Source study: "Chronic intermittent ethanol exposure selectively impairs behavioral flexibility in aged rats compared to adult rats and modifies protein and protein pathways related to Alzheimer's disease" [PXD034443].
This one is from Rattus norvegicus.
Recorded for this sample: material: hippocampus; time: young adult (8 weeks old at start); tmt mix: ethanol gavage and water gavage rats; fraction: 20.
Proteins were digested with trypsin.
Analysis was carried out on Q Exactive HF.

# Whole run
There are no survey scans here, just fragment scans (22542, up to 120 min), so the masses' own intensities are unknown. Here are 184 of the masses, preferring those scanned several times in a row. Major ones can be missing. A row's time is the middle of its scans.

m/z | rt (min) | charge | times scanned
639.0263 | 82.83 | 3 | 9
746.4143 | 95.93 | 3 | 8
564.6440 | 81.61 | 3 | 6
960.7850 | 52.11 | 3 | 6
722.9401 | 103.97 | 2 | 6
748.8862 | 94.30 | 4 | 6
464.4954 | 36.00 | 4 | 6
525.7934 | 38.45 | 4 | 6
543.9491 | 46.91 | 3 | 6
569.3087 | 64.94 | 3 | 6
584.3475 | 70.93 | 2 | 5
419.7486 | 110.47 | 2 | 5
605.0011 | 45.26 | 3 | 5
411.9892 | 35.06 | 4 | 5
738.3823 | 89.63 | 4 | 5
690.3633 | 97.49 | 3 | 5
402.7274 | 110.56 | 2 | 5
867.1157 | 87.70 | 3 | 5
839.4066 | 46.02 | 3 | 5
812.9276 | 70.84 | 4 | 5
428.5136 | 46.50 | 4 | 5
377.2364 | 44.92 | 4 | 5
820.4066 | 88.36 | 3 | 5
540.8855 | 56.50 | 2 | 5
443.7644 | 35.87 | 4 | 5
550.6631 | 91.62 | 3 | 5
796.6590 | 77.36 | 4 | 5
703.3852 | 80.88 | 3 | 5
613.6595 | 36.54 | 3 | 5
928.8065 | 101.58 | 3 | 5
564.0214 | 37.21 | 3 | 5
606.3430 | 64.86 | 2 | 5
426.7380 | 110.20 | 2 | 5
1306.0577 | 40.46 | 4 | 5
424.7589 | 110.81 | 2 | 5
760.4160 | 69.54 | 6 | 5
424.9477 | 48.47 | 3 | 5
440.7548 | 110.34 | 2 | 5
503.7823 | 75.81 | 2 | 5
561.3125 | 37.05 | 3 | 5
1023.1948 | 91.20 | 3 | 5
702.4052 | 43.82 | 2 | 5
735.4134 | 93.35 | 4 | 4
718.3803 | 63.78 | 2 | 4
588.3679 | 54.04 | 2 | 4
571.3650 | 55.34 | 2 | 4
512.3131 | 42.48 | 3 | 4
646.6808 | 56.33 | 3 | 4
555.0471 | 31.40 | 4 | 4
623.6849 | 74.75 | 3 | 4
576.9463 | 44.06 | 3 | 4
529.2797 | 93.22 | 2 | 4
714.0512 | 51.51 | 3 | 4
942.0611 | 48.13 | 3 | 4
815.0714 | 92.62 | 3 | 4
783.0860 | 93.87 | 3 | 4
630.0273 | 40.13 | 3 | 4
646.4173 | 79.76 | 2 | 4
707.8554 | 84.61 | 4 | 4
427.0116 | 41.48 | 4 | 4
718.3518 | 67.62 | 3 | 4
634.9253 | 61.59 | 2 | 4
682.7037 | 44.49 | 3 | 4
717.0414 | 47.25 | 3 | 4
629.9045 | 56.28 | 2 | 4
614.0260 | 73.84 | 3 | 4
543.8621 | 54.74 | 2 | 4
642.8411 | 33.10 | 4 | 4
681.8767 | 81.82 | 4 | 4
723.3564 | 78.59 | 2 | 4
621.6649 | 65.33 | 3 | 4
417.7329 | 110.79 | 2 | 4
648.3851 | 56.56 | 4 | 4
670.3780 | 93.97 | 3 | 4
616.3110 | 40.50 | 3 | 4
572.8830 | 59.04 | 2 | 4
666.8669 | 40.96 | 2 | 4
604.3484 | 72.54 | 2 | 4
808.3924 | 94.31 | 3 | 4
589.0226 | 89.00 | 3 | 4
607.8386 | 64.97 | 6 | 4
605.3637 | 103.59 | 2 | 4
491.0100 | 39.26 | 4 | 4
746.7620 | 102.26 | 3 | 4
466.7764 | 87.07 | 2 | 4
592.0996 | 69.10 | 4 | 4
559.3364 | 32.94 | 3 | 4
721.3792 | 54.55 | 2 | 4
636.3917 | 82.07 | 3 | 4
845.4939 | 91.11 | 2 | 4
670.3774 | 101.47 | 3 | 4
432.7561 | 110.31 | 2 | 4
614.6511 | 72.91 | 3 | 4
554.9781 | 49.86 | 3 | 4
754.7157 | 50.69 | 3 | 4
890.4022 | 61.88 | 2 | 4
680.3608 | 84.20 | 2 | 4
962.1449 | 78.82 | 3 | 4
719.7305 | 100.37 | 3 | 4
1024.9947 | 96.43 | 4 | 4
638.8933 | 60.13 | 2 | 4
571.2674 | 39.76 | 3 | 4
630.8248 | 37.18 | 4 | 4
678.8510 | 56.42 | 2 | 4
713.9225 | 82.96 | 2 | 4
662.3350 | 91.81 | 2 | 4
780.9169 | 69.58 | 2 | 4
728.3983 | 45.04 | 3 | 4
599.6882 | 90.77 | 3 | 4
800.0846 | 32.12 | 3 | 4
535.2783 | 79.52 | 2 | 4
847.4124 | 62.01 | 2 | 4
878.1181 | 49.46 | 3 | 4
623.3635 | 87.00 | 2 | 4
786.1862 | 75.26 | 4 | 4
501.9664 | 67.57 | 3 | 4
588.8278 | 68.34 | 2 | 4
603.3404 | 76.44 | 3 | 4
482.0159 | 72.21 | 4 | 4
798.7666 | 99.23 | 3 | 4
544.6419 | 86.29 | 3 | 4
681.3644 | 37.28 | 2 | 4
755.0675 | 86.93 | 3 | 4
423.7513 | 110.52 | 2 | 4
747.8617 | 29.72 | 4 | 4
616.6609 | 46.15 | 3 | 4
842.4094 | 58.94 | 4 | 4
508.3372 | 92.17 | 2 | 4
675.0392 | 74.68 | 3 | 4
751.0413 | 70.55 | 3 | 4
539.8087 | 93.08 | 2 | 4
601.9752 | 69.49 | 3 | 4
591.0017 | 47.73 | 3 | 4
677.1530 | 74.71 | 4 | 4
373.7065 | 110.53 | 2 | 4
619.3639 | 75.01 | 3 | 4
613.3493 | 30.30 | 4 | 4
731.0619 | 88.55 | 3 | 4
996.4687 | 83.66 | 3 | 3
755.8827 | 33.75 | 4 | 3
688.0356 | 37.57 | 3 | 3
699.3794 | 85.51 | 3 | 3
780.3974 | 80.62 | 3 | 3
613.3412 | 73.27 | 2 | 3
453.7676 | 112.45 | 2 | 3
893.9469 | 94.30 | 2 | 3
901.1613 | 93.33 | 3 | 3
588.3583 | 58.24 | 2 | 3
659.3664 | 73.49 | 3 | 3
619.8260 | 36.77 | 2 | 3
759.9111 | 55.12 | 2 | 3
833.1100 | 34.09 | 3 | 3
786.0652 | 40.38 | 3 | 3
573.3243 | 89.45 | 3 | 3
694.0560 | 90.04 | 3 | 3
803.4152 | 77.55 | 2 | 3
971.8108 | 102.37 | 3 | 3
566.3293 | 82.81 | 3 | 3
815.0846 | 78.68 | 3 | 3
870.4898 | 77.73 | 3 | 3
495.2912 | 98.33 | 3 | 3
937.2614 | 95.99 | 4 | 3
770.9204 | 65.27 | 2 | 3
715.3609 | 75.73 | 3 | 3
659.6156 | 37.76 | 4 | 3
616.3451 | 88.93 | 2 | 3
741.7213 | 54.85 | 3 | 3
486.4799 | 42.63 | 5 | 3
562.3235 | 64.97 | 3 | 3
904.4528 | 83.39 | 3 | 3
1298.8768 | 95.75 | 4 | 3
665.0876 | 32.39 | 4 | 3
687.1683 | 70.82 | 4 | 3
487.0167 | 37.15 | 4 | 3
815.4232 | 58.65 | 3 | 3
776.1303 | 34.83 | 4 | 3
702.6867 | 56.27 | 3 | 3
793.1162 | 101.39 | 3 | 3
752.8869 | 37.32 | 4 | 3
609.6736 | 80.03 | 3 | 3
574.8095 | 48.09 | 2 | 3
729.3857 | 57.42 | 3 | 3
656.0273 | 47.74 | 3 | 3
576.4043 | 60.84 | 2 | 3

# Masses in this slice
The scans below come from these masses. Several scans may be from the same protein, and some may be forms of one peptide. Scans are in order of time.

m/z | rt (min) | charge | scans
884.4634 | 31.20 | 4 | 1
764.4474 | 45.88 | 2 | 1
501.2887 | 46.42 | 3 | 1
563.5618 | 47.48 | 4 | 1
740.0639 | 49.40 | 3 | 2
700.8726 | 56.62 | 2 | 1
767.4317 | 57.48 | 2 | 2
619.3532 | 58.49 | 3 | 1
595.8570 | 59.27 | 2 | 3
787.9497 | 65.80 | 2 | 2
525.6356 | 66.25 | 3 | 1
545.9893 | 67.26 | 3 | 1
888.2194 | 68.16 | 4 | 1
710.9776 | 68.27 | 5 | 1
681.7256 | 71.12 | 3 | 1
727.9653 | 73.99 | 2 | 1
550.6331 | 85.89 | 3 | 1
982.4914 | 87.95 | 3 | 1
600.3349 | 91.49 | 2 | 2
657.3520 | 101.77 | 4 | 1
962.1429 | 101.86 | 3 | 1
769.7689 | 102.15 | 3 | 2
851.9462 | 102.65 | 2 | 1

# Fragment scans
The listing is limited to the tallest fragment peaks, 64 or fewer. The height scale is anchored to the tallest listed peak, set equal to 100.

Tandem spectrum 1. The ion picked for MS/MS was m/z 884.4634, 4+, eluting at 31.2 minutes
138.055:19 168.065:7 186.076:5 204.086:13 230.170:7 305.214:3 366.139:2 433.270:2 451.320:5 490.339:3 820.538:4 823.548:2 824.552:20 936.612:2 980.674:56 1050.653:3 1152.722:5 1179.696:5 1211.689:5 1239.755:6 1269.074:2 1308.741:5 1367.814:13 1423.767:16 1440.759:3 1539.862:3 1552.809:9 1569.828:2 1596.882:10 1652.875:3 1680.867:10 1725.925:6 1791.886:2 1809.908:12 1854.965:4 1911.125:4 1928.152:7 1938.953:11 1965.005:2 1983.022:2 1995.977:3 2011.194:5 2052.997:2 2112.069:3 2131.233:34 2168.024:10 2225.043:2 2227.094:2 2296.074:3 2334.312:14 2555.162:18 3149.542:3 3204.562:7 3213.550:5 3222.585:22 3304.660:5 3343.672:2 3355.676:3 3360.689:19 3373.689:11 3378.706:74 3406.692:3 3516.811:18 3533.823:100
Peak labels: y(1) = 451.32, y(3) = 980.67, y(5) = 1152.72, y(6) = 1239.76, y(8) = 1367.81, y(10) = 1539.86, y(11) = 1596.88, y(12) = 1725.93, y(13) = 1854.97, y(14) = 1983.02, y(15) = 2112.07, y(16) = 2227.09, b(1) = 433.27, b(3) = 936.61, b(4) = 1050.65, b(5) = 1179.70, b(6) = 1308.74, b(7) = 1423.77, b(8) = 1552.81, b(9) = 1680.87, b(10) = 1809.91, b(11) = 1938.95, b(12) = 1995.98, b(13) = 2053.00, b(14) = 2168.02, b(15) = 2225.04, b(16) = 2296.07, b(19) = 2555.16, y(14)-H2O = 1965.01, b(10)-H2O = 1791.89, b(19)-H2O²⁺ = 1269.07, a(9) = 1652.88, cleaved tag = 305.21
Candidate peptides:
#1 (+304.21)-QK(+304.21)ANEEDEQEEGGDGASGDPK(+304.21)K(+304.21) | 99%
Source protein: 28 kDa heat- and acid-stable phosphoprotein (Pdap1, Q62785)

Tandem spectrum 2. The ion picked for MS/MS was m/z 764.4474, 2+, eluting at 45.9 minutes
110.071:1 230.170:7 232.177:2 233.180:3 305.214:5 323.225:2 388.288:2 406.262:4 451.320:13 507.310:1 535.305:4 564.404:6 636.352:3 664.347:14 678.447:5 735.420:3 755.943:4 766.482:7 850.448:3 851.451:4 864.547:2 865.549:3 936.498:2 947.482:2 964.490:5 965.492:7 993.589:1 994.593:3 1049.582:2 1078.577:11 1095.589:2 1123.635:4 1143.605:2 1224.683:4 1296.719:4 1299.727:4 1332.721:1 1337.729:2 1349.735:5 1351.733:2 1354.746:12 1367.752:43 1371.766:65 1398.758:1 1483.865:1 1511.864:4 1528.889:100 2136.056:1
Peak labels: y(1) = 451.32, y(2) = 564.40, y(3) = 678.45, y(5) = 864.55, y(6) = 993.59, b(1) = 406.26, b(2) = 535.31, b(3) = 664.35, b(5) = 850.45, b(6) = 964.49, a(2) = 507.31, a(3) = 636.35, a(6) = 936.50, cleaved tag = 305.21
Candidate peptides:
#1 (+304.21)-TEEVSNLK(+304.21) | 99%
Source protein: La ribonucleoprotein 1, translational regulator (Larp1, A0A8I6GJC3)

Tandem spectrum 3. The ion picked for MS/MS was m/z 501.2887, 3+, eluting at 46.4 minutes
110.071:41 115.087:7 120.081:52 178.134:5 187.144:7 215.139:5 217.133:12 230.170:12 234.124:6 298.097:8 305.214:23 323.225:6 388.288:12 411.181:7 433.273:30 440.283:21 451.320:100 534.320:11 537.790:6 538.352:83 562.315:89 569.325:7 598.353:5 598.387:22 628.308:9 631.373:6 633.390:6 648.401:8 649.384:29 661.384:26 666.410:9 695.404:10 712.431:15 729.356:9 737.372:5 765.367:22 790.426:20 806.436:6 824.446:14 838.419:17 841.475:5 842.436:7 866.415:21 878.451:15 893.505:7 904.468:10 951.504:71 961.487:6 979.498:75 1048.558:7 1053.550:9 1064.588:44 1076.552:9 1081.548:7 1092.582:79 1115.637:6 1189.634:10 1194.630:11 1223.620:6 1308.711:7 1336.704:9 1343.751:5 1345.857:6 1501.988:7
Peak labels: y(1) = 451.32, y(2) = 598.39, y(3) = 712.43, y(4) = 841.48, b(1) = 433.27, b(2) = 562.32, b(3) = 661.38, b(4) = 790.43, b(5) = 904.47, y(3)-NH3 = 695.40, y(4)-NH3 = 824.45, a(2) = 534.32, a(3) = 633.39, imm F = 120.08, cleaved tag = 305.21
Candidate peptides:
#1 (+304.21)-QEVENFK(+304.21) | 99%
Source protein: La ribonucleoprotein 1, translational regulator (Larp1, A0A8I6GJC3)

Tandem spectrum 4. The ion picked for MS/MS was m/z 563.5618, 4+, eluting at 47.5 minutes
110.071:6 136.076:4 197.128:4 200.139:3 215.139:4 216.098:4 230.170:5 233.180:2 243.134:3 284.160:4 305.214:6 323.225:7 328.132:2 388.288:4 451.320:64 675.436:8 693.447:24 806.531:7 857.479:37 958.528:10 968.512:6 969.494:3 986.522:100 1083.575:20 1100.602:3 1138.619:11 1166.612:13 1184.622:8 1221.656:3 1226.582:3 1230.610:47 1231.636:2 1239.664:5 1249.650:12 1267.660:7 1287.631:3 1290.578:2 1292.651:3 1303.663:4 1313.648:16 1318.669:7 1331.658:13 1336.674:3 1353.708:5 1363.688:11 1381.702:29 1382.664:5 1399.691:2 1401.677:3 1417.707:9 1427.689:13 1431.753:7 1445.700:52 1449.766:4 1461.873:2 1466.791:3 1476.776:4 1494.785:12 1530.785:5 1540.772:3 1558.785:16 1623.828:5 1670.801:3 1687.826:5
Peak labels: y(1) = 451.32, y(3) = 693.45, y(4) = 806.53, b(5) = 857.48, b(6) = 986.52, b(7) = 1083.58, b(8) = 1230.61, b(9) = 1331.66, b(10) = 1445.70, b(11) = 1558.79, b(12) = 1687.83, y(3)-H2O = 675.44, b(6)-H2O = 968.51, b(6)-NH3 = 969.49, b(8)-CH4SO = 1166.61, b(9)-CH4SO = 1267.66, b(9)-H2O = 1313.65, b(10)-CH4SO = 1381.70, b(10)-H2O = 1427.69, b(11)-CH4SO = 1494.79, b(11)-H2O = 1540.77, b(12)-CH4SO = 1623.83, b(12)-NH3 = 1670.80, a(6) = 958.53, a(9) = 1303.66, a(10) = 1417.71, a(11) = 1530.79, internal LE-CO = 215.14, internal TN = 216.10, internal LE = 243.13, cleaved tag = 305.21
Candidate peptides:
#1 (+304.21)-RPSPDEPM(+15.99)TNLELK(+304.21) | 99%
Source protein: Cysteine and histidine-rich domain-containing protein 1 (Chordc1, D4A4T9)

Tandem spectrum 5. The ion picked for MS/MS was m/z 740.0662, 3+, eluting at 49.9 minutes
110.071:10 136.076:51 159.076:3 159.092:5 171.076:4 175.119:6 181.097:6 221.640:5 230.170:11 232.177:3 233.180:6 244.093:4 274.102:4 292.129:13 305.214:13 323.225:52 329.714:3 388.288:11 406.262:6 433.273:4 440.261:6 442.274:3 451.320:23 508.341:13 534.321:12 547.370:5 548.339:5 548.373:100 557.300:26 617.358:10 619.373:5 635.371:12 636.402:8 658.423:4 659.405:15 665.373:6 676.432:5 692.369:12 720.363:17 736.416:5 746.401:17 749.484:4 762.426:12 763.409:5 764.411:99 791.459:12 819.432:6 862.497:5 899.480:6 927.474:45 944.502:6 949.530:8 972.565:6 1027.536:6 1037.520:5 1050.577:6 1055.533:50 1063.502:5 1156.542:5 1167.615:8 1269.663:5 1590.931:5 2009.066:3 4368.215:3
Peak labels: y(1) = 451.32, y(2) = 548.37, y(3) = 676.43, y(4) = 791.46, y(5) = 862.50, y(6) = 949.53, y(7) = 1050.58, b(1) = 406.26, b(2) = 534.32, b(3) = 635.37, b(4) = 764.41, b(5) = 927.47, b(6) = 1055.53, b(8) = 1269.66, y(3)-H2O = 658.42, y(3)-NH3 = 659.41, b(3)-H2O = 617.36, b(4)-H2O = 746.40, b(6)-H2O = 1037.52, a(4) = 736.42, a(5) = 899.48, a(6) = 1027.54, internal SA = 159.08, internal DQ = 244.09, internal SAD = 274.10, internal YQ = 292.13, imm Y = 136.08, cleaved tag = 305.21
Candidate peptides:
#1 (+304.21)-TQTEYQLTSADQPK(+304.21) | 99%
Source protein: Neuron-specific vesicular protein calcyon (Caly, P58821)

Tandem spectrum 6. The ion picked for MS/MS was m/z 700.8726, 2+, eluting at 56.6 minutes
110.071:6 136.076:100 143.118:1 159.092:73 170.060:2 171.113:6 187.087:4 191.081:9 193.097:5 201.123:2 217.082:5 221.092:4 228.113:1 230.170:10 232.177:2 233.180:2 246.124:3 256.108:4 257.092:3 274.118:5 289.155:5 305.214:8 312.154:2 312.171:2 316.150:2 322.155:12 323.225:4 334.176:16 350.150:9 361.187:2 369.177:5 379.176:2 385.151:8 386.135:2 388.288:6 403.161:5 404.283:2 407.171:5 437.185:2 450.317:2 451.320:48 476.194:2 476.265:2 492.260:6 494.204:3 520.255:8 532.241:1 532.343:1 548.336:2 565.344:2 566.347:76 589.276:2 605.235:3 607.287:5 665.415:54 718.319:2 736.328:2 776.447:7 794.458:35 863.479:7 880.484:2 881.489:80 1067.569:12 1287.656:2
Peak labels: y(1) = 451.32, y(2) = 566.35, y(3) = 665.42, y(4) = 794.46, y(5) = 881.49, y(6) = 1067.57, y(8) = 1287.66, b(2) = 171.11, b(3) = 334.18, b(4) = 520.26, b(5) = 607.29, b(6) = 736.33, y(2)-H2O = 548.34, y(4)-H2O = 776.45, y(5)-H2O = 863.48, b(5)-H2O = 589.28, b(6)-H2O = 718.32, a(2) = 143.12, a(4) = 492.26, internal GY-CO = 193.10, internal SE = 217.08, internal GY = 221.09, internal WS-CO = 246.12, internal WS-H2O = 256.11, internal WS = 274.12, internal SEV = 316.15, internal YW-CO = 322.16, internal YW = 350.15, internal WSE-H2O = 385.15, internal WSE = 403.16, internal GYW = 407.17, internal YWS = 437.19, internal GYWS = 494.20, imm Y = 136.08, imm W = 159.09, cleaved tag = 305.21
Candidate peptides:
#1 IGYWSEVDK(+304.21) | 99%
Source protein: Glutamate receptor 2 (Gria2, P19491)

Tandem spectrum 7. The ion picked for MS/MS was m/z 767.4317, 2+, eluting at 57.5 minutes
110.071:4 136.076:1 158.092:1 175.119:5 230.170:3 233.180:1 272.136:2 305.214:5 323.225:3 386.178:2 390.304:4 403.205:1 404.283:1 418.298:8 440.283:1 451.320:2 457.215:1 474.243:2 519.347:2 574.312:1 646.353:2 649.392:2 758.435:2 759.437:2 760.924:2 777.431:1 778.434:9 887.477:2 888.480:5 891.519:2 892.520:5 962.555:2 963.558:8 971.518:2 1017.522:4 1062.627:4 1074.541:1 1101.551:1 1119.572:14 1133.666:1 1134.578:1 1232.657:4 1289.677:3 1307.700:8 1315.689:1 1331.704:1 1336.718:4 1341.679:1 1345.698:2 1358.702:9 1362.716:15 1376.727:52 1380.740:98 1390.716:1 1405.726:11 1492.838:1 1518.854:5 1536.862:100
Peak labels: y(1) = 175.12, y(3) = 403.21, y(4) = 474.24, b(1) = 418.30, b(2) = 519.35, b(4) = 777.43, y(1)-NH3 = 158.09, y(2)-NH3 = 272.14, y(3)-NH3 = 386.18, y(4)-NH3 = 457.22, a(1) = 390.30, cleaved tag = 305.21
Candidate peptides:
#1 (+304.21)-LTEELAVANNR | 90%
Source protein: Protein RUFY3 (Rufy3, Q5FVJ0)

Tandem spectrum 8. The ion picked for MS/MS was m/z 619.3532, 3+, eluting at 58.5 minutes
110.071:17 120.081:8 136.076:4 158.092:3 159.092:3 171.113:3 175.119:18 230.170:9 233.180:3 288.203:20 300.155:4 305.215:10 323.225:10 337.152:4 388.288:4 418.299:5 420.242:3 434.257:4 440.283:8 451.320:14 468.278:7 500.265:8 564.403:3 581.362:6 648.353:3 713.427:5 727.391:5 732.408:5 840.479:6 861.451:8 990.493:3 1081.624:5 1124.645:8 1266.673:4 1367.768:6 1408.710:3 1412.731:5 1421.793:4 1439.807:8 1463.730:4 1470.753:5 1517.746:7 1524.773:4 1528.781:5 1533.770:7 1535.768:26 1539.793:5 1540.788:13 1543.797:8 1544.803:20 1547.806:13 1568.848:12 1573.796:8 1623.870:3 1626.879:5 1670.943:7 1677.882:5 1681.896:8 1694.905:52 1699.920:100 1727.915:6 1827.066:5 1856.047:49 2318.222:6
Peak labels: y(1) = 175.12, y(2) = 288.20, y(6) = 732.41, y(7) = 861.45, y(8) = 990.49, b(1) = 434.26, b(4) = 1124.65, b(7) = 1439.81, b(8) = 1568.85, y(1)-NH3 = 158.09, b(7)-H2O = 1421.79, p = 1856.05, cleaved tag = 305.22
Candidate peptides:
#1 (+304.21)-EK(+304.21)EELMAELR | 90%
Source protein: Lys-63-specific deubiquitinase BRCC36 (Brcc3, B2RYM5)

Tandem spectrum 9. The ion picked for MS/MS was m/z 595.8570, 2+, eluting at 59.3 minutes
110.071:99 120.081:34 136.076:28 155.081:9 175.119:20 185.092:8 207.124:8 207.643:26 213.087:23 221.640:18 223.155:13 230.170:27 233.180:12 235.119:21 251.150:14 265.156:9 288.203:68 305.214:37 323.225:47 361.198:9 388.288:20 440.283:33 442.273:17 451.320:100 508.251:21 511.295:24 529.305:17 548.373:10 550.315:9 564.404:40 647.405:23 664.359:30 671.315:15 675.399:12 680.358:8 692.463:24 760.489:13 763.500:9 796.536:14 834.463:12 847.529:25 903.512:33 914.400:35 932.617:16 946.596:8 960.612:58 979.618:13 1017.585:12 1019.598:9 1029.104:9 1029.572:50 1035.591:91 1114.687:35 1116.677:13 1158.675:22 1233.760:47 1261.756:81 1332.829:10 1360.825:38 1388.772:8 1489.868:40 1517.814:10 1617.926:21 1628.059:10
Peak labels: y(1) = 175.12, y(2) = 288.20, b(3) = 675.40, b(5) = 903.51, a(3) = 647.41, cleaved tag = 305.21
Candidate peptides:
#1 (+304.21)-QELIDIR | 65%
#2 (+304.21)-QELIDLR | 5%
#3 (+304.21)-QELLDIR | 5%
Source protein: Probable E3 ubiquitin-protein ligase HERC4 (Herc4, Q5PQN1), if the peptide is right

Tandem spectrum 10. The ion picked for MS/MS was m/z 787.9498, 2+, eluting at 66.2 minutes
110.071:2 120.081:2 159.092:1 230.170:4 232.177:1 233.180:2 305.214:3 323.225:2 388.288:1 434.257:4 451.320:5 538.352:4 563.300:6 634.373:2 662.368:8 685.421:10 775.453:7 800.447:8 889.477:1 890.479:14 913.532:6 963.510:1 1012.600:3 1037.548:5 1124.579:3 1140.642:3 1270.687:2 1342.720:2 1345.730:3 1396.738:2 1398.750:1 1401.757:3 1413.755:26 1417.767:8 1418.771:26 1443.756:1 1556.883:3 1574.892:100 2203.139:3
Peak labels: y(1) = 451.32, y(2) = 538.35, y(3) = 685.42, y(4) = 800.45, y(5) = 913.53, y(6) = 1012.60, b(1) = 434.26, b(2) = 563.30, b(3) = 662.37, b(4) = 775.45, b(5) = 890.48, b(6) = 1037.55, b(7) = 1124.58, a(3) = 634.37, p = 1574.89, imm F = 120.08, cleaved tag = 305.21
Candidate peptides:
#1 (+304.21)-EEVIDFSK(+304.21) | 99%
Source protein: Glutamate receptor 2 (Gria2, P19491) (or a close relative)

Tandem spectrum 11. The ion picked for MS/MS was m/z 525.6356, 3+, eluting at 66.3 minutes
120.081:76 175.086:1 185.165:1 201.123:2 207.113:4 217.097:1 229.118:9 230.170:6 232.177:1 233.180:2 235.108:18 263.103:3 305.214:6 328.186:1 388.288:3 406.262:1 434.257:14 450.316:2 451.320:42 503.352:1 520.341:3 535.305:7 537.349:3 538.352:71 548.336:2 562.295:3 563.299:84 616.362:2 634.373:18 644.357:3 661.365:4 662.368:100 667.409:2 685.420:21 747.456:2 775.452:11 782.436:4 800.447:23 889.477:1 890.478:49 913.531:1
The same neutral mass as scan 10, in a different charge state and at about the same time. Recurring here: that scan's b(3), b(4), b(5), y(1), y(2), y(3), y(4) and y(5).
Peak labels: y(1) = 451.32, y(2) = 538.35, y(3) = 685.42, y(4) = 800.45, y(5) = 913.53, b(1) = 434.26, b(2) = 563.30, b(3) = 662.37, b(4) = 775.45, b(5) = 890.48, y(2)-H2O = 520.34, y(3)-H2O = 667.41, y(4)-H2O = 782.44, b(3)-H2O = 644.36, a(1) = 406.26, a(2) = 535.31, a(3) = 634.37, a(4) = 747.46, internal EV-CO = 201.12, internal FS-CO = 207.11, internal FS-H2O = 217.10, internal EV = 229.12, internal FS = 235.11, internal DF = 263.10, internal VID = 328.19, imm F = 120.08, cleaved tag = 305.21
Candidate peptides:
#1 (+304.21)-EEVIDFSK(+304.21) | 99%
Source protein: Glutamate receptor 2 (Gria2, P19491) (or a close relative)

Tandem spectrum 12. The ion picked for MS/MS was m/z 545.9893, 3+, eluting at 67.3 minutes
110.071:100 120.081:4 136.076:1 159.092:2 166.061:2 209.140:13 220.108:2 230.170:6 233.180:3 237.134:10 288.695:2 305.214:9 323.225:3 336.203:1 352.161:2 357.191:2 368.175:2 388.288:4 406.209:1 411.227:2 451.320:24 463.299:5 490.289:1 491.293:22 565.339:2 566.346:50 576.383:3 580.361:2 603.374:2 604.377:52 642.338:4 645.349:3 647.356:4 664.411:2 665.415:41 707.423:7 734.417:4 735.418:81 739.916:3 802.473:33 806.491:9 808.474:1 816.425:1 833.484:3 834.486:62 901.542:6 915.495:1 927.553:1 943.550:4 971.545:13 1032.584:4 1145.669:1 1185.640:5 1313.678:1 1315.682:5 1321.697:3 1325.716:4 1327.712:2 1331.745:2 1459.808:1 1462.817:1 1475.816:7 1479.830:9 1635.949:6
Peak labels: y(1) = 451.32, y(2) = 566.35, y(3) = 665.42, y(4) = 802.47, y(5) = 901.54, y(6) = 1032.58, y(7) = 1145.67, b(1) = 491.29, b(2) = 604.38, b(3) = 735.42, b(4) = 834.49, b(5) = 971.55, b(7) = 1185.64, a(1) = 463.30, a(2) = 576.38, a(3) = 707.42, a(4) = 806.49, a(5) = 943.55, p = 1635.95, internal VH-CO = 209.14, internal VH = 237.13, internal VHV = 336.20, internal HVD = 352.16, internal MVH = 368.18, imm H = 110.07, imm W = 159.09, cleaved tag = 305.21
Candidate peptides:
#1 (+304.21)-WLMVHVDK(+304.21) | 99%
Source protein: Ubiquitin carboxyl-terminal hydrolase 47 (Usp47, A0A8I6A571)

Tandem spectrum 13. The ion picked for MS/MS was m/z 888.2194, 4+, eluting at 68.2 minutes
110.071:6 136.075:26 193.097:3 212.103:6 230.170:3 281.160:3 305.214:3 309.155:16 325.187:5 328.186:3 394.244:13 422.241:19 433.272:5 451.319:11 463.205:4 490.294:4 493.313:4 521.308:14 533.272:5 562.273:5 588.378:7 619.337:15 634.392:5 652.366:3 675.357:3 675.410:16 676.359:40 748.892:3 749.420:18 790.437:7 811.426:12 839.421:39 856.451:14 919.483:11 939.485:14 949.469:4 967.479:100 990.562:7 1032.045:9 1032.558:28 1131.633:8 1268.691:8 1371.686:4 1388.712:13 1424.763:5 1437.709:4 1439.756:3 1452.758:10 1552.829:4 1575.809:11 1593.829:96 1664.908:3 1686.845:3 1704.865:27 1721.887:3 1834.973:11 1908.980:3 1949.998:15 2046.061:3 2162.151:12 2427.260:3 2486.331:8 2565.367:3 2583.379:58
Peak labels: y(1) = 451.32, y(2) = 588.38, y(3) = 675.41, y(4) = 790.44, y(5) = 919.48, y(6) = 1032.56, y(7) = 1131.63, y(8) = 1268.69, y(10) = 1439.76, y(11)²⁺ = 748.89, y(12) = 1593.83, y(13) = 1721.89, y(14) = 1834.97, y(15) = 1950.00, y(16)²⁺ = 1032.05, y(17) = 2162.15, y(20) = 2486.33, y(21) = 2583.38, b(2) = 433.27, b(3) = 490.29, b(4) = 619.34, b(5) = 676.36, b(6) = 839.42, b(7) = 967.48, b(11) = 1388.71, y(12)-H2O = 1575.81, y(13)-NH3 = 1704.87, y(16)-NH3 = 2046.06, y(21)-H2O = 2565.37, b(7)-H2O = 949.47, b(11)-NH3 = 1371.69, a(6) = 811.43, a(7) = 939.49, internal PN = 212.10, internal PPN = 309.16, internal PNI = 325.19, internal VLD = 328.19, internal PPNI = 422.24, internal PGGNH = 463.21, internal PPNIV = 521.31, internal PGGNHV = 562.27, internal PPNIVL = 634.39, internal PNIVLD = 652.37, imm H = 110.07, imm Y = 136.08, cleaved tag = 305.21
Candidate peptides:
#1 (+304.21)-GAGEGYQPPNIVLDIQPGGNHVIEDSHK(+304.21) | 99%
Source protein: Prolyl endopeptidase-like (Prepl, Q5HZA6)

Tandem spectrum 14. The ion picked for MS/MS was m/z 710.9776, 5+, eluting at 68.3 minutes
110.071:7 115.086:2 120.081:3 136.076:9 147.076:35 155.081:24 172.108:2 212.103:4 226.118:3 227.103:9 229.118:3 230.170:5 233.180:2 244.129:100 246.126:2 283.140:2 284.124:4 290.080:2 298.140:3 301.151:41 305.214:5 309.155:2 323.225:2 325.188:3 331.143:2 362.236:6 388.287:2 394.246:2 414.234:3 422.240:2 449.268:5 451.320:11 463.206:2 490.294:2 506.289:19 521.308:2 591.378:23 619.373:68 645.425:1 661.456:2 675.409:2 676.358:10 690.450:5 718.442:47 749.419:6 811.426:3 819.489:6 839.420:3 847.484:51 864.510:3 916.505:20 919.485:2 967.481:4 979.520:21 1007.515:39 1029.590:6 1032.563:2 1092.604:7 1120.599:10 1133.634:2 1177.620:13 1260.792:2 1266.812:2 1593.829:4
Peak labels: y(1) = 451.32, y(3) = 675.41, y(5) = 919.49, y(6) = 1032.56, y(12) = 1593.83, b(1) = 362.24, b(3) = 490.29, b(5) = 676.36, b(6) = 839.42, b(7) = 967.48, a(6) = 811.43, imm H = 110.07, imm Y = 136.08, cleaved tag = 305.21
Candidate peptides:
#1 (+304.21)-GAGEGYQPPNIVLDIQPGGNHVIEDSHK(+304.21) selected as M+1 | 85%
Source protein: Prolyl endopeptidase-like (Prepl, Q5HZA6)

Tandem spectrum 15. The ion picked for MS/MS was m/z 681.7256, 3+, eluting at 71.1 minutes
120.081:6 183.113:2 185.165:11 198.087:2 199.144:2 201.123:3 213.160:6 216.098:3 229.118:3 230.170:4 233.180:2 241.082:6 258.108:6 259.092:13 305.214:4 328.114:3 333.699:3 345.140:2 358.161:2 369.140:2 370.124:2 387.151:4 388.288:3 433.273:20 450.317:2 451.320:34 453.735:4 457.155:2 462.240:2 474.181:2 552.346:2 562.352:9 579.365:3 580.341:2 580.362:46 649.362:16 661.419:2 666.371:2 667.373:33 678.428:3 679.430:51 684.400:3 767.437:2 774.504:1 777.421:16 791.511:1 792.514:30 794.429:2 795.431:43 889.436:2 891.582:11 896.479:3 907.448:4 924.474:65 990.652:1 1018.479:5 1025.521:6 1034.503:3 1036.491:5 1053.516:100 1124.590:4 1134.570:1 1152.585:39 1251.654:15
Peak labels: y(1) = 451.32, y(2) = 580.36, y(3) = 679.43, y(4) = 792.51, y(5) = 891.58, y(6) = 990.65, b(1) = 433.27, b(2) = 580.34, b(3) = 667.37, b(4) = 795.43, b(5) = 924.47, b(6) = 1053.52, b(7) = 1152.59, b(8) = 1251.65, y(2)-H2O = 562.35, y(3)-H2O = 661.42, y(4)-H2O = 774.50, b(3)-H2O = 649.36, b(4)-H2O = 777.42, b(5)-NH3 = 907.45, b(6)-NH3 = 1036.49, b(7)-H2O = 1134.57, a(2) = 552.35, a(4) = 767.44, a(5) = 896.48, a(6) = 1025.52, a(7) = 1124.59, internal VI-CO = 185.17, internal SQ-H2O = 198.09, internal VV = 199.14, internal EV-CO = 201.12, internal VI = 213.16, internal SQ = 216.10, internal EV = 229.12, internal EE-H2O = 241.08, internal QE = 258.11, internal EE = 259.09, internal SQE = 345.14, internal EEV = 358.16, internal QEE-H2O = 369.14, internal QEE = 387.15, internal SQEE = 474.18, imm F = 120.08, cleaved tag = 305.21
Candidate peptides:
#1 (+304.21)-QFSQEEVVIVEK(+304.21) | 99%
Source protein: TNF alpha induced protein 8 like 3 (Tnfaip8l3, F1LX20)

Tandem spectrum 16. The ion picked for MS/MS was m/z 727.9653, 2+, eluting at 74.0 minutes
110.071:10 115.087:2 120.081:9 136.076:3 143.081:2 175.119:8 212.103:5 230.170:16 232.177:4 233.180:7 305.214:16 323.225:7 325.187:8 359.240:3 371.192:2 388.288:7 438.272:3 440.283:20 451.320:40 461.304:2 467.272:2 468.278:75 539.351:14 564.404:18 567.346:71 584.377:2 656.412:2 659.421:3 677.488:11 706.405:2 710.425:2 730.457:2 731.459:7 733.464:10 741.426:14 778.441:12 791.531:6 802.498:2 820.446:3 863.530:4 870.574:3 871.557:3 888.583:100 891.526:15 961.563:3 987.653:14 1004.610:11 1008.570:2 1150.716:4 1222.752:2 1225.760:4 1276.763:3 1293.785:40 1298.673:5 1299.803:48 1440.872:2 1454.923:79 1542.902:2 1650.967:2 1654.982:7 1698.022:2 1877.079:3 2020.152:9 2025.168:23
Peak labels: y(1) = 451.32, y(2) = 564.40, y(3) = 677.49, y(4) = 791.53, y(5) = 888.58, y(6) = 987.65, b(1) = 468.28, b(2) = 567.35, b(4) = 778.44, b(5) = 891.53, b(6) = 1004.61, y(5)-NH3 = 871.56, a(1) = 440.28, a(2) = 539.35, a(5) = 863.53, p = 1454.92, internal PN = 212.10, internal PNL = 325.19, internal PNLL = 438.27, imm Y = 136.08, cleaved tag = 305.21
Candidate peptides:
#1 (+304.21)-YVPNLLK(+304.21) | 99%
Source protein: Probable E3 ubiquitin-protein ligase HERC4 (Herc4, Q5PQN1)

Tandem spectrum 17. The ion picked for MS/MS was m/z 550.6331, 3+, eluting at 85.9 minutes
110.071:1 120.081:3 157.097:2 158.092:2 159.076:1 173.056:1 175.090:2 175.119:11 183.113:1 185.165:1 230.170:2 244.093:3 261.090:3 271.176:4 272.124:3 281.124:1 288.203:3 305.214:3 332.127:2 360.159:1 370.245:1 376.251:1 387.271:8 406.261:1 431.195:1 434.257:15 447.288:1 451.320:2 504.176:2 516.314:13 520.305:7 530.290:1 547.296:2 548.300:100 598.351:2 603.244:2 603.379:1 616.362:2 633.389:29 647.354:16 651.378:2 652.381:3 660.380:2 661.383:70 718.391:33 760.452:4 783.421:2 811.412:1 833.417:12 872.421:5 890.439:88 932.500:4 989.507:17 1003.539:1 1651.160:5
Peak labels: y(1) = 175.12, y(2) = 288.20, y(3) = 387.27, y(4) = 516.31, y(5) = 647.35, y(6) = 718.39, y(7) = 833.42, y(8) = 890.44, y(9) = 989.51, b(1) = 434.26, b(2) = 548.30, b(3) = 661.38, b(4) = 760.45, b(6) = 932.50, b(7) = 1003.54, y(1)-NH3 = 158.09, y(2)-NH3 = 271.18, y(3)-NH3 = 370.25, y(8)-H2O = 872.42, b(2)-H2O = 530.29, a(1) = 406.26, a(2) = 520.31, a(3) = 633.39, internal VG = 157.10, internal GD = 173.06, internal GDA = 244.09, internal ME = 261.09, internal VGD = 272.12, internal AME = 332.13, internal MEV = 360.16, internal AMEV = 431.20, cleaved tag = 305.21
Candidate peptides:
#1 (+304.21)-ENIVGDAMEVLR | 99%
Source protein: Probable E3 ubiquitin-protein ligase HERC4 (Herc4, Q5PQN1)

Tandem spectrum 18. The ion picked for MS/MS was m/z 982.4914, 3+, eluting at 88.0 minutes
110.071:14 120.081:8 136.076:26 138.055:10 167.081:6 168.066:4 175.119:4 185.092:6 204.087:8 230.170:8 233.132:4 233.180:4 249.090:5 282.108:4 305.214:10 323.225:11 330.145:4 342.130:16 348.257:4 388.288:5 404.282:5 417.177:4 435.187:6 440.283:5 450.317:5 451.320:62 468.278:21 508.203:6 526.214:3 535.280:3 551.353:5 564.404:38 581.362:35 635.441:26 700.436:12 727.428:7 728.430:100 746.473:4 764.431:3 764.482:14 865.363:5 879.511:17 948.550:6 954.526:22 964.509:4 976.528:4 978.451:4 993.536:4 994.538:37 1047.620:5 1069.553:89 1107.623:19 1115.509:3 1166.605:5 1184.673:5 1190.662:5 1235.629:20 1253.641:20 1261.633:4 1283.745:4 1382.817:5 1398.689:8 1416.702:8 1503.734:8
Peak labels: y(1) = 451.32, y(2) = 564.40, y(3) = 635.44, y(4) = 764.48, y(5) = 879.51, y(6) = 994.54, y(7) = 1107.62, b(1) = 468.28, b(2) = 581.36, b(3) = 728.43, b(5) = 954.53, b(6) = 1069.55, b(7) = 1166.61, b(8) = 1253.64, b(9) = 1416.70, b(10) = 1503.73, y(4)-H2O = 746.47, y(6)-H2O = 976.53, y(8)-CH4SO = 1190.66, b(8)-H2O = 1235.63, b(9)-H2O = 1398.69, a(1) = 440.28, a(3) = 700.44, internal PS-H2O = 167.08, internal PS = 185.09, internal TM(+15.99) = 249.09, internal PED = 342.13, internal PSYS = 435.19, internal PEDPS = 526.21, imm F = 120.08, imm Y = 136.08, cleaved tag = 305.21
Candidate peptides:
#1 (+304.21)-YLFPEDPSYSSTM(+15.99)IDDEALK(+304.21) | 99%
Source protein: 5'-AMP-activated protein kinase catalytic subunit alpha-1 (Prkaa1, P54645)

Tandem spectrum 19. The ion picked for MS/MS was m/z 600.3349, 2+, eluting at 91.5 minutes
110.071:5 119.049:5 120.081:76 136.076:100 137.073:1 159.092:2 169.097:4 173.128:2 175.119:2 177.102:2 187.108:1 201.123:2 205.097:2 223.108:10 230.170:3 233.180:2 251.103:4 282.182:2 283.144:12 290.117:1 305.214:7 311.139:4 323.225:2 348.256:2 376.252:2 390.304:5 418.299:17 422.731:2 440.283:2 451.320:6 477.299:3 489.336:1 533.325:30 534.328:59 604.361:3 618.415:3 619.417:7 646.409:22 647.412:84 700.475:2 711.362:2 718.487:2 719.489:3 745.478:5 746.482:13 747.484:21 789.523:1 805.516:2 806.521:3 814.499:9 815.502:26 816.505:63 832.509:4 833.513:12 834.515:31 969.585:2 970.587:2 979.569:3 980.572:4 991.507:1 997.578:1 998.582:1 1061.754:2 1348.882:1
Peak labels: -
Candidate peptides: no peptide assigned

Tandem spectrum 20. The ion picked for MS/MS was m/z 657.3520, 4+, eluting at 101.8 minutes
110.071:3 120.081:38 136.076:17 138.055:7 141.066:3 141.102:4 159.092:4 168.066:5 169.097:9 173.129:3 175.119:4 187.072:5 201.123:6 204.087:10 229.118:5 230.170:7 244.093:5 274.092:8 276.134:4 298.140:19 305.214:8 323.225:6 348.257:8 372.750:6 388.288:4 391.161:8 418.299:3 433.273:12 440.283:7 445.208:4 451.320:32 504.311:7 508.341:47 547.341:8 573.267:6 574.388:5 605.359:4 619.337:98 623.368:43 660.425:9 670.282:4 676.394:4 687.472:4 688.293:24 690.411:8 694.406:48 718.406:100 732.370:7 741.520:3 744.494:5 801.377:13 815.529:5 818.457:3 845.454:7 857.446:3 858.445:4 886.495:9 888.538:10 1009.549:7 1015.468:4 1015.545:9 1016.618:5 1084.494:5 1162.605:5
Peak labels: y(1) = 451.32, y(2) = 508.34, y(3) = 623.37, y(4) = 694.41, y(7) = 1009.55, b(1) = 433.27, b(2) = 504.31, b(3) = 619.34, b(4) = 718.41, b(6) = 886.50, b(7) = 1015.55, b(8) = 1162.61, y(3)-H2O = 605.36, y(4)-H2O = 676.39, a(4) = 690.41, internal PA-CO = 141.10, internal PA = 169.10, internal SI-CO = 173.13, internal AD = 187.07, internal SI = 201.12, internal DL = 229.12, internal QD = 244.09, internal FQ = 276.13, internal PAE = 298.14, internal FQD = 391.16, internal PAEF = 445.21, internal PAEFQ = 573.27, internal PAEFQD = 688.29, imm F = 120.08, cleaved tag = 305.21
Candidate peptides:
#1 (+304.21)-QADVPAEFQDLVDSIADGK(+304.21) | 99%
Source protein: Vacuolar protein sorting-associated protein 54 (Vps54, Q9JMK8)

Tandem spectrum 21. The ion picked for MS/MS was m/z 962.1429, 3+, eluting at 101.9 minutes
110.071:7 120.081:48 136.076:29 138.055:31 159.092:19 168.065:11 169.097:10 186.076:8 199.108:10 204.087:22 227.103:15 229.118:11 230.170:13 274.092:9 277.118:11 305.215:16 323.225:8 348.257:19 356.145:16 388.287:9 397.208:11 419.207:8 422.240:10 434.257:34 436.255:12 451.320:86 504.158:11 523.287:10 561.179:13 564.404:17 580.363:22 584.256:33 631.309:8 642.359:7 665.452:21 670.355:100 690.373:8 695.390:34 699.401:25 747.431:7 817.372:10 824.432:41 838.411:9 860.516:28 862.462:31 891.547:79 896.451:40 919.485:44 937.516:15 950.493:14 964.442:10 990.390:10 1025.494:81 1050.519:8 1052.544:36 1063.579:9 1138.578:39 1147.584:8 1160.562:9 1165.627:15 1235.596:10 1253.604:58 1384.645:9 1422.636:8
Peak labels: y(1) = 451.32, y(2) = 580.36, y(3) = 695.39, y(4) = 824.43, y(5) = 937.52, y(6) = 1052.54, y(7) = 1165.63, b(1) = 436.26, b(2) = 523.29, b(3) = 670.36, b(5) = 896.45, b(6) = 1025.49, b(7) = 1138.58, b(8) = 1253.60, b(9) = 1384.65, b(8)-H2O = 1235.60, a(3) = 642.36, internal PE-CO = 199.11, internal PE = 227.10, internal LD = 229.12, internal PEE = 356.15, internal PEELD = 584.26, imm F = 120.08, cleaved tag = 305.22
Candidate peptides:
#1 (+304.21)-MSFPEELDMSTFIDIEDEK(+304.21) | 99%
Source protein: Ubiquitin carboxyl-terminal hydrolase 47 (Usp47, A0A8I6A571)

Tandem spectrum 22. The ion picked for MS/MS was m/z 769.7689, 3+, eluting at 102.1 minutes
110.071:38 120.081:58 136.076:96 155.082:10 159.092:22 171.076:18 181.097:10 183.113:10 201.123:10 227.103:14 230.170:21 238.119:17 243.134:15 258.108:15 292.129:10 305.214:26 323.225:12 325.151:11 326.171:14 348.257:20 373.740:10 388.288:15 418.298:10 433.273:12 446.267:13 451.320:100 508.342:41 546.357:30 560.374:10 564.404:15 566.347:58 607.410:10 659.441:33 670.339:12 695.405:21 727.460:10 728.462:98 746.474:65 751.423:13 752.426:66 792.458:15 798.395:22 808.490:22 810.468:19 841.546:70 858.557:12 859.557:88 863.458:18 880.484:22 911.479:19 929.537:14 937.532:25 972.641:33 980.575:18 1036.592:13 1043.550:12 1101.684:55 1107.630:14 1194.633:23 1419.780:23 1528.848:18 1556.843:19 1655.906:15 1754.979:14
Peak labels: y(1) = 451.32, y(2) = 566.35, y(3) = 752.43, y(4) = 880.48, y(5) = 1043.55, b(2) = 433.27, b(3) = 546.36, b(4) = 659.44, b(5) = 746.47, b(6) = 859.56, b(7) = 972.64, b(8) = 1101.68, y(4)-NH3 = 863.46, b(5)-H2O = 728.46, b(6)-H2O = 841.55, internal LS-H2O = 183.11, internal LS = 201.12, internal IE = 243.13, internal YQ = 292.13, imm Y = 136.08, imm W = 159.09, cleaved tag = 305.21
Candidate peptides:
#1 (+304.21)-GALLSLIEYYQWDK(+304.21) | 99%
Source protein: Glutamate receptor 2 (Gria2, P19491)
Probable second peptide in the scan: (+304.21)-VQYLEQEVEEFVGK(+304.21) [z=3] - y(2) = 508.34, y(3) = 607.41, b(3) = 695.41, b(4) = 808.49, b(5) = 937.53, b(7) = 1194.63

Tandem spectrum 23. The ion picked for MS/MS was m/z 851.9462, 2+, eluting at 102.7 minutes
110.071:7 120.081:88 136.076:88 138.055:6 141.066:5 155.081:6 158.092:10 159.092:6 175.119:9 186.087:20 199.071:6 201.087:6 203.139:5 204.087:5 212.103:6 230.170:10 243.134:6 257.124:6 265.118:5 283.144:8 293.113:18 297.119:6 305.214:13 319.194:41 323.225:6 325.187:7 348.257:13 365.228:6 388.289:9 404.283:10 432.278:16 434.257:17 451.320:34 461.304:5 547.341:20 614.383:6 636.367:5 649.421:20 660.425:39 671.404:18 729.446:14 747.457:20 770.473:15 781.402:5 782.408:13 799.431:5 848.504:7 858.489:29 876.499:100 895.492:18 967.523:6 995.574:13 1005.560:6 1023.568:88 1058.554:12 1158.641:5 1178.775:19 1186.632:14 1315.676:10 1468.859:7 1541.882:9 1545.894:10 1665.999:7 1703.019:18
Peak labels: y(2) = 203.14, b(1) = 434.26, b(2) = 547.34, b(3) = 660.43, b(4) = 747.46, b(5) = 876.50, b(6) = 1023.57, b(7) = 1186.63, b(8) = 1315.68, b(4)-H2O = 729.45, b(5)-H2O = 858.49, b(6)-H2O = 1005.56, a(5) = 848.50, a(6) = 995.57, a(7) = 1158.64, internal AN-CO = 158.09, internal AN = 186.09, internal EA = 201.09, internal ANA = 257.12, internal YE-CO = 265.12, internal YE = 293.11, imm F = 120.08, imm Y = 136.08, cleaved tag = 305.21
Candidate peptides:
#1 (+304.21)-ELLSEFYEANAL | 99%
Source protein: Protein RUFY3 (Rufy3, Q5FVJ0)

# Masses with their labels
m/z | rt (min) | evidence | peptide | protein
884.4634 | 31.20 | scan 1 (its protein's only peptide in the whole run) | (+304.21)-QK(+304.21)ANEEDEQEEGGDGASGDPK(+304.21)K(+304.21) | Pdap1 (rests on one peptide)
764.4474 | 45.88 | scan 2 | (+304.21)-TEEVSNLK(+304.21) | Larp1
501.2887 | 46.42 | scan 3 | (+304.21)-QEVENFK(+304.21) | Larp1
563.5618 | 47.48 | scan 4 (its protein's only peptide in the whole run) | (+304.21)-RPSPDEPM(+15.99)TNLELK(+304.21) | Chordc1 (rests on one peptide)
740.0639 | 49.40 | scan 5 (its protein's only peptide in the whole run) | (+304.21)-TQTEYQLTSADQPK(+304.21) | Caly (rests on one peptide)
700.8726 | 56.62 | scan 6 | IGYWSEVDK(+304.21) | Gria2
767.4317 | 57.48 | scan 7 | (+304.21)-LTEELAVANNR | Rufy3
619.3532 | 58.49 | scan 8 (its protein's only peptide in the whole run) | (+304.21)-EK(+304.21)EELMAELR | Brcc3 (rests on one peptide)
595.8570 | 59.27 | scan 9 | (+304.21)-QELIDIR (uncertain) | Herc4, if the peptide is right
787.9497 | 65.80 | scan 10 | (+304.21)-EEVIDFSK(+304.21) | Gria2 (or a close relative)
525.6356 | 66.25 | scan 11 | (+304.21)-EEVIDFSK(+304.21) | Gria2 (or a close relative)
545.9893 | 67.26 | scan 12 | (+304.21)-WLMVHVDK(+304.21) | Usp47
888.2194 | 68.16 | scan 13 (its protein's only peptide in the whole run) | (+304.21)-GAGEGYQPPNIVLDIQPGGNHVIEDSHK(+304.21) | Prepl (rests on one peptide)
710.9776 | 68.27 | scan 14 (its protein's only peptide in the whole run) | (+304.21)-GAGEGYQPPNIVLDIQPGGNHVIEDSHK(+304.21) selected as M+1 | Prepl (rests on one peptide)
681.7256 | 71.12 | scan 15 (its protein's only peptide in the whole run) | (+304.21)-QFSQEEVVIVEK(+304.21) | Tnfaip8l3 (rests on one peptide)
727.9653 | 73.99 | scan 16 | (+304.21)-YVPNLLK(+304.21) | Herc4
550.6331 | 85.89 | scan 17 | (+304.21)-ENIVGDAMEVLR | Herc4
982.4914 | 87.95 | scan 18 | (+304.21)-YLFPEDPSYSSTM(+15.99)IDDEALK(+304.21) | Prkaa1
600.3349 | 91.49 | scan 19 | unassigned | -
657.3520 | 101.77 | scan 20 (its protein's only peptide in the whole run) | (+304.21)-QADVPAEFQDLVDSIADGK(+304.21) | Vps54 (rests on one peptide)
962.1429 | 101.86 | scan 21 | (+304.21)-MSFPEELDMSTFIDIEDEK(+304.21) | Usp47
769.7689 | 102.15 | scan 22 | (+304.21)-GALLSLIEYYQWDK(+304.21) | Gria2
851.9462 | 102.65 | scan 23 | (+304.21)-ELLSEFYEANAL | Rufy3

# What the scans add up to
- Scans 2 and 3: 2 peptides of La ribonucleoprotein 1, translational regulator (Larp1, A0A8I6GJC3). These scans cover residues 641-648 and 813-819 of its 1204 residues.
- Scans 6, 10, 11 and 22: 3 peptides of Glutamate receptor 2 (Gria2, P19491). These scans cover residues 134-147, 386-394 and 507-514 of its 883 residues. 1 of the peptides could also come from a close relative.
- Scans 7 and 23: 2 peptides of Protein RUFY3 (Rufy3, Q5FVJ0). These scans cover residues 188-199 and 295-305 of its 469 residues.
- Scans 12 and 21: 2 peptides of Ubiquitin carboxyl-terminal hydrolase 47 (Usp47, A0A8I6A571). These scans cover residues 409-427 and 1071-1078 of its 1395 residues.
- Scans 16 and 17: 2 peptides of Probable E3 ubiquitin-protein ligase HERC4 (Herc4, Q5PQN1). These scans cover residues 231-237 and 716-727 of its 1057 residues. Scan 9 may belong here too.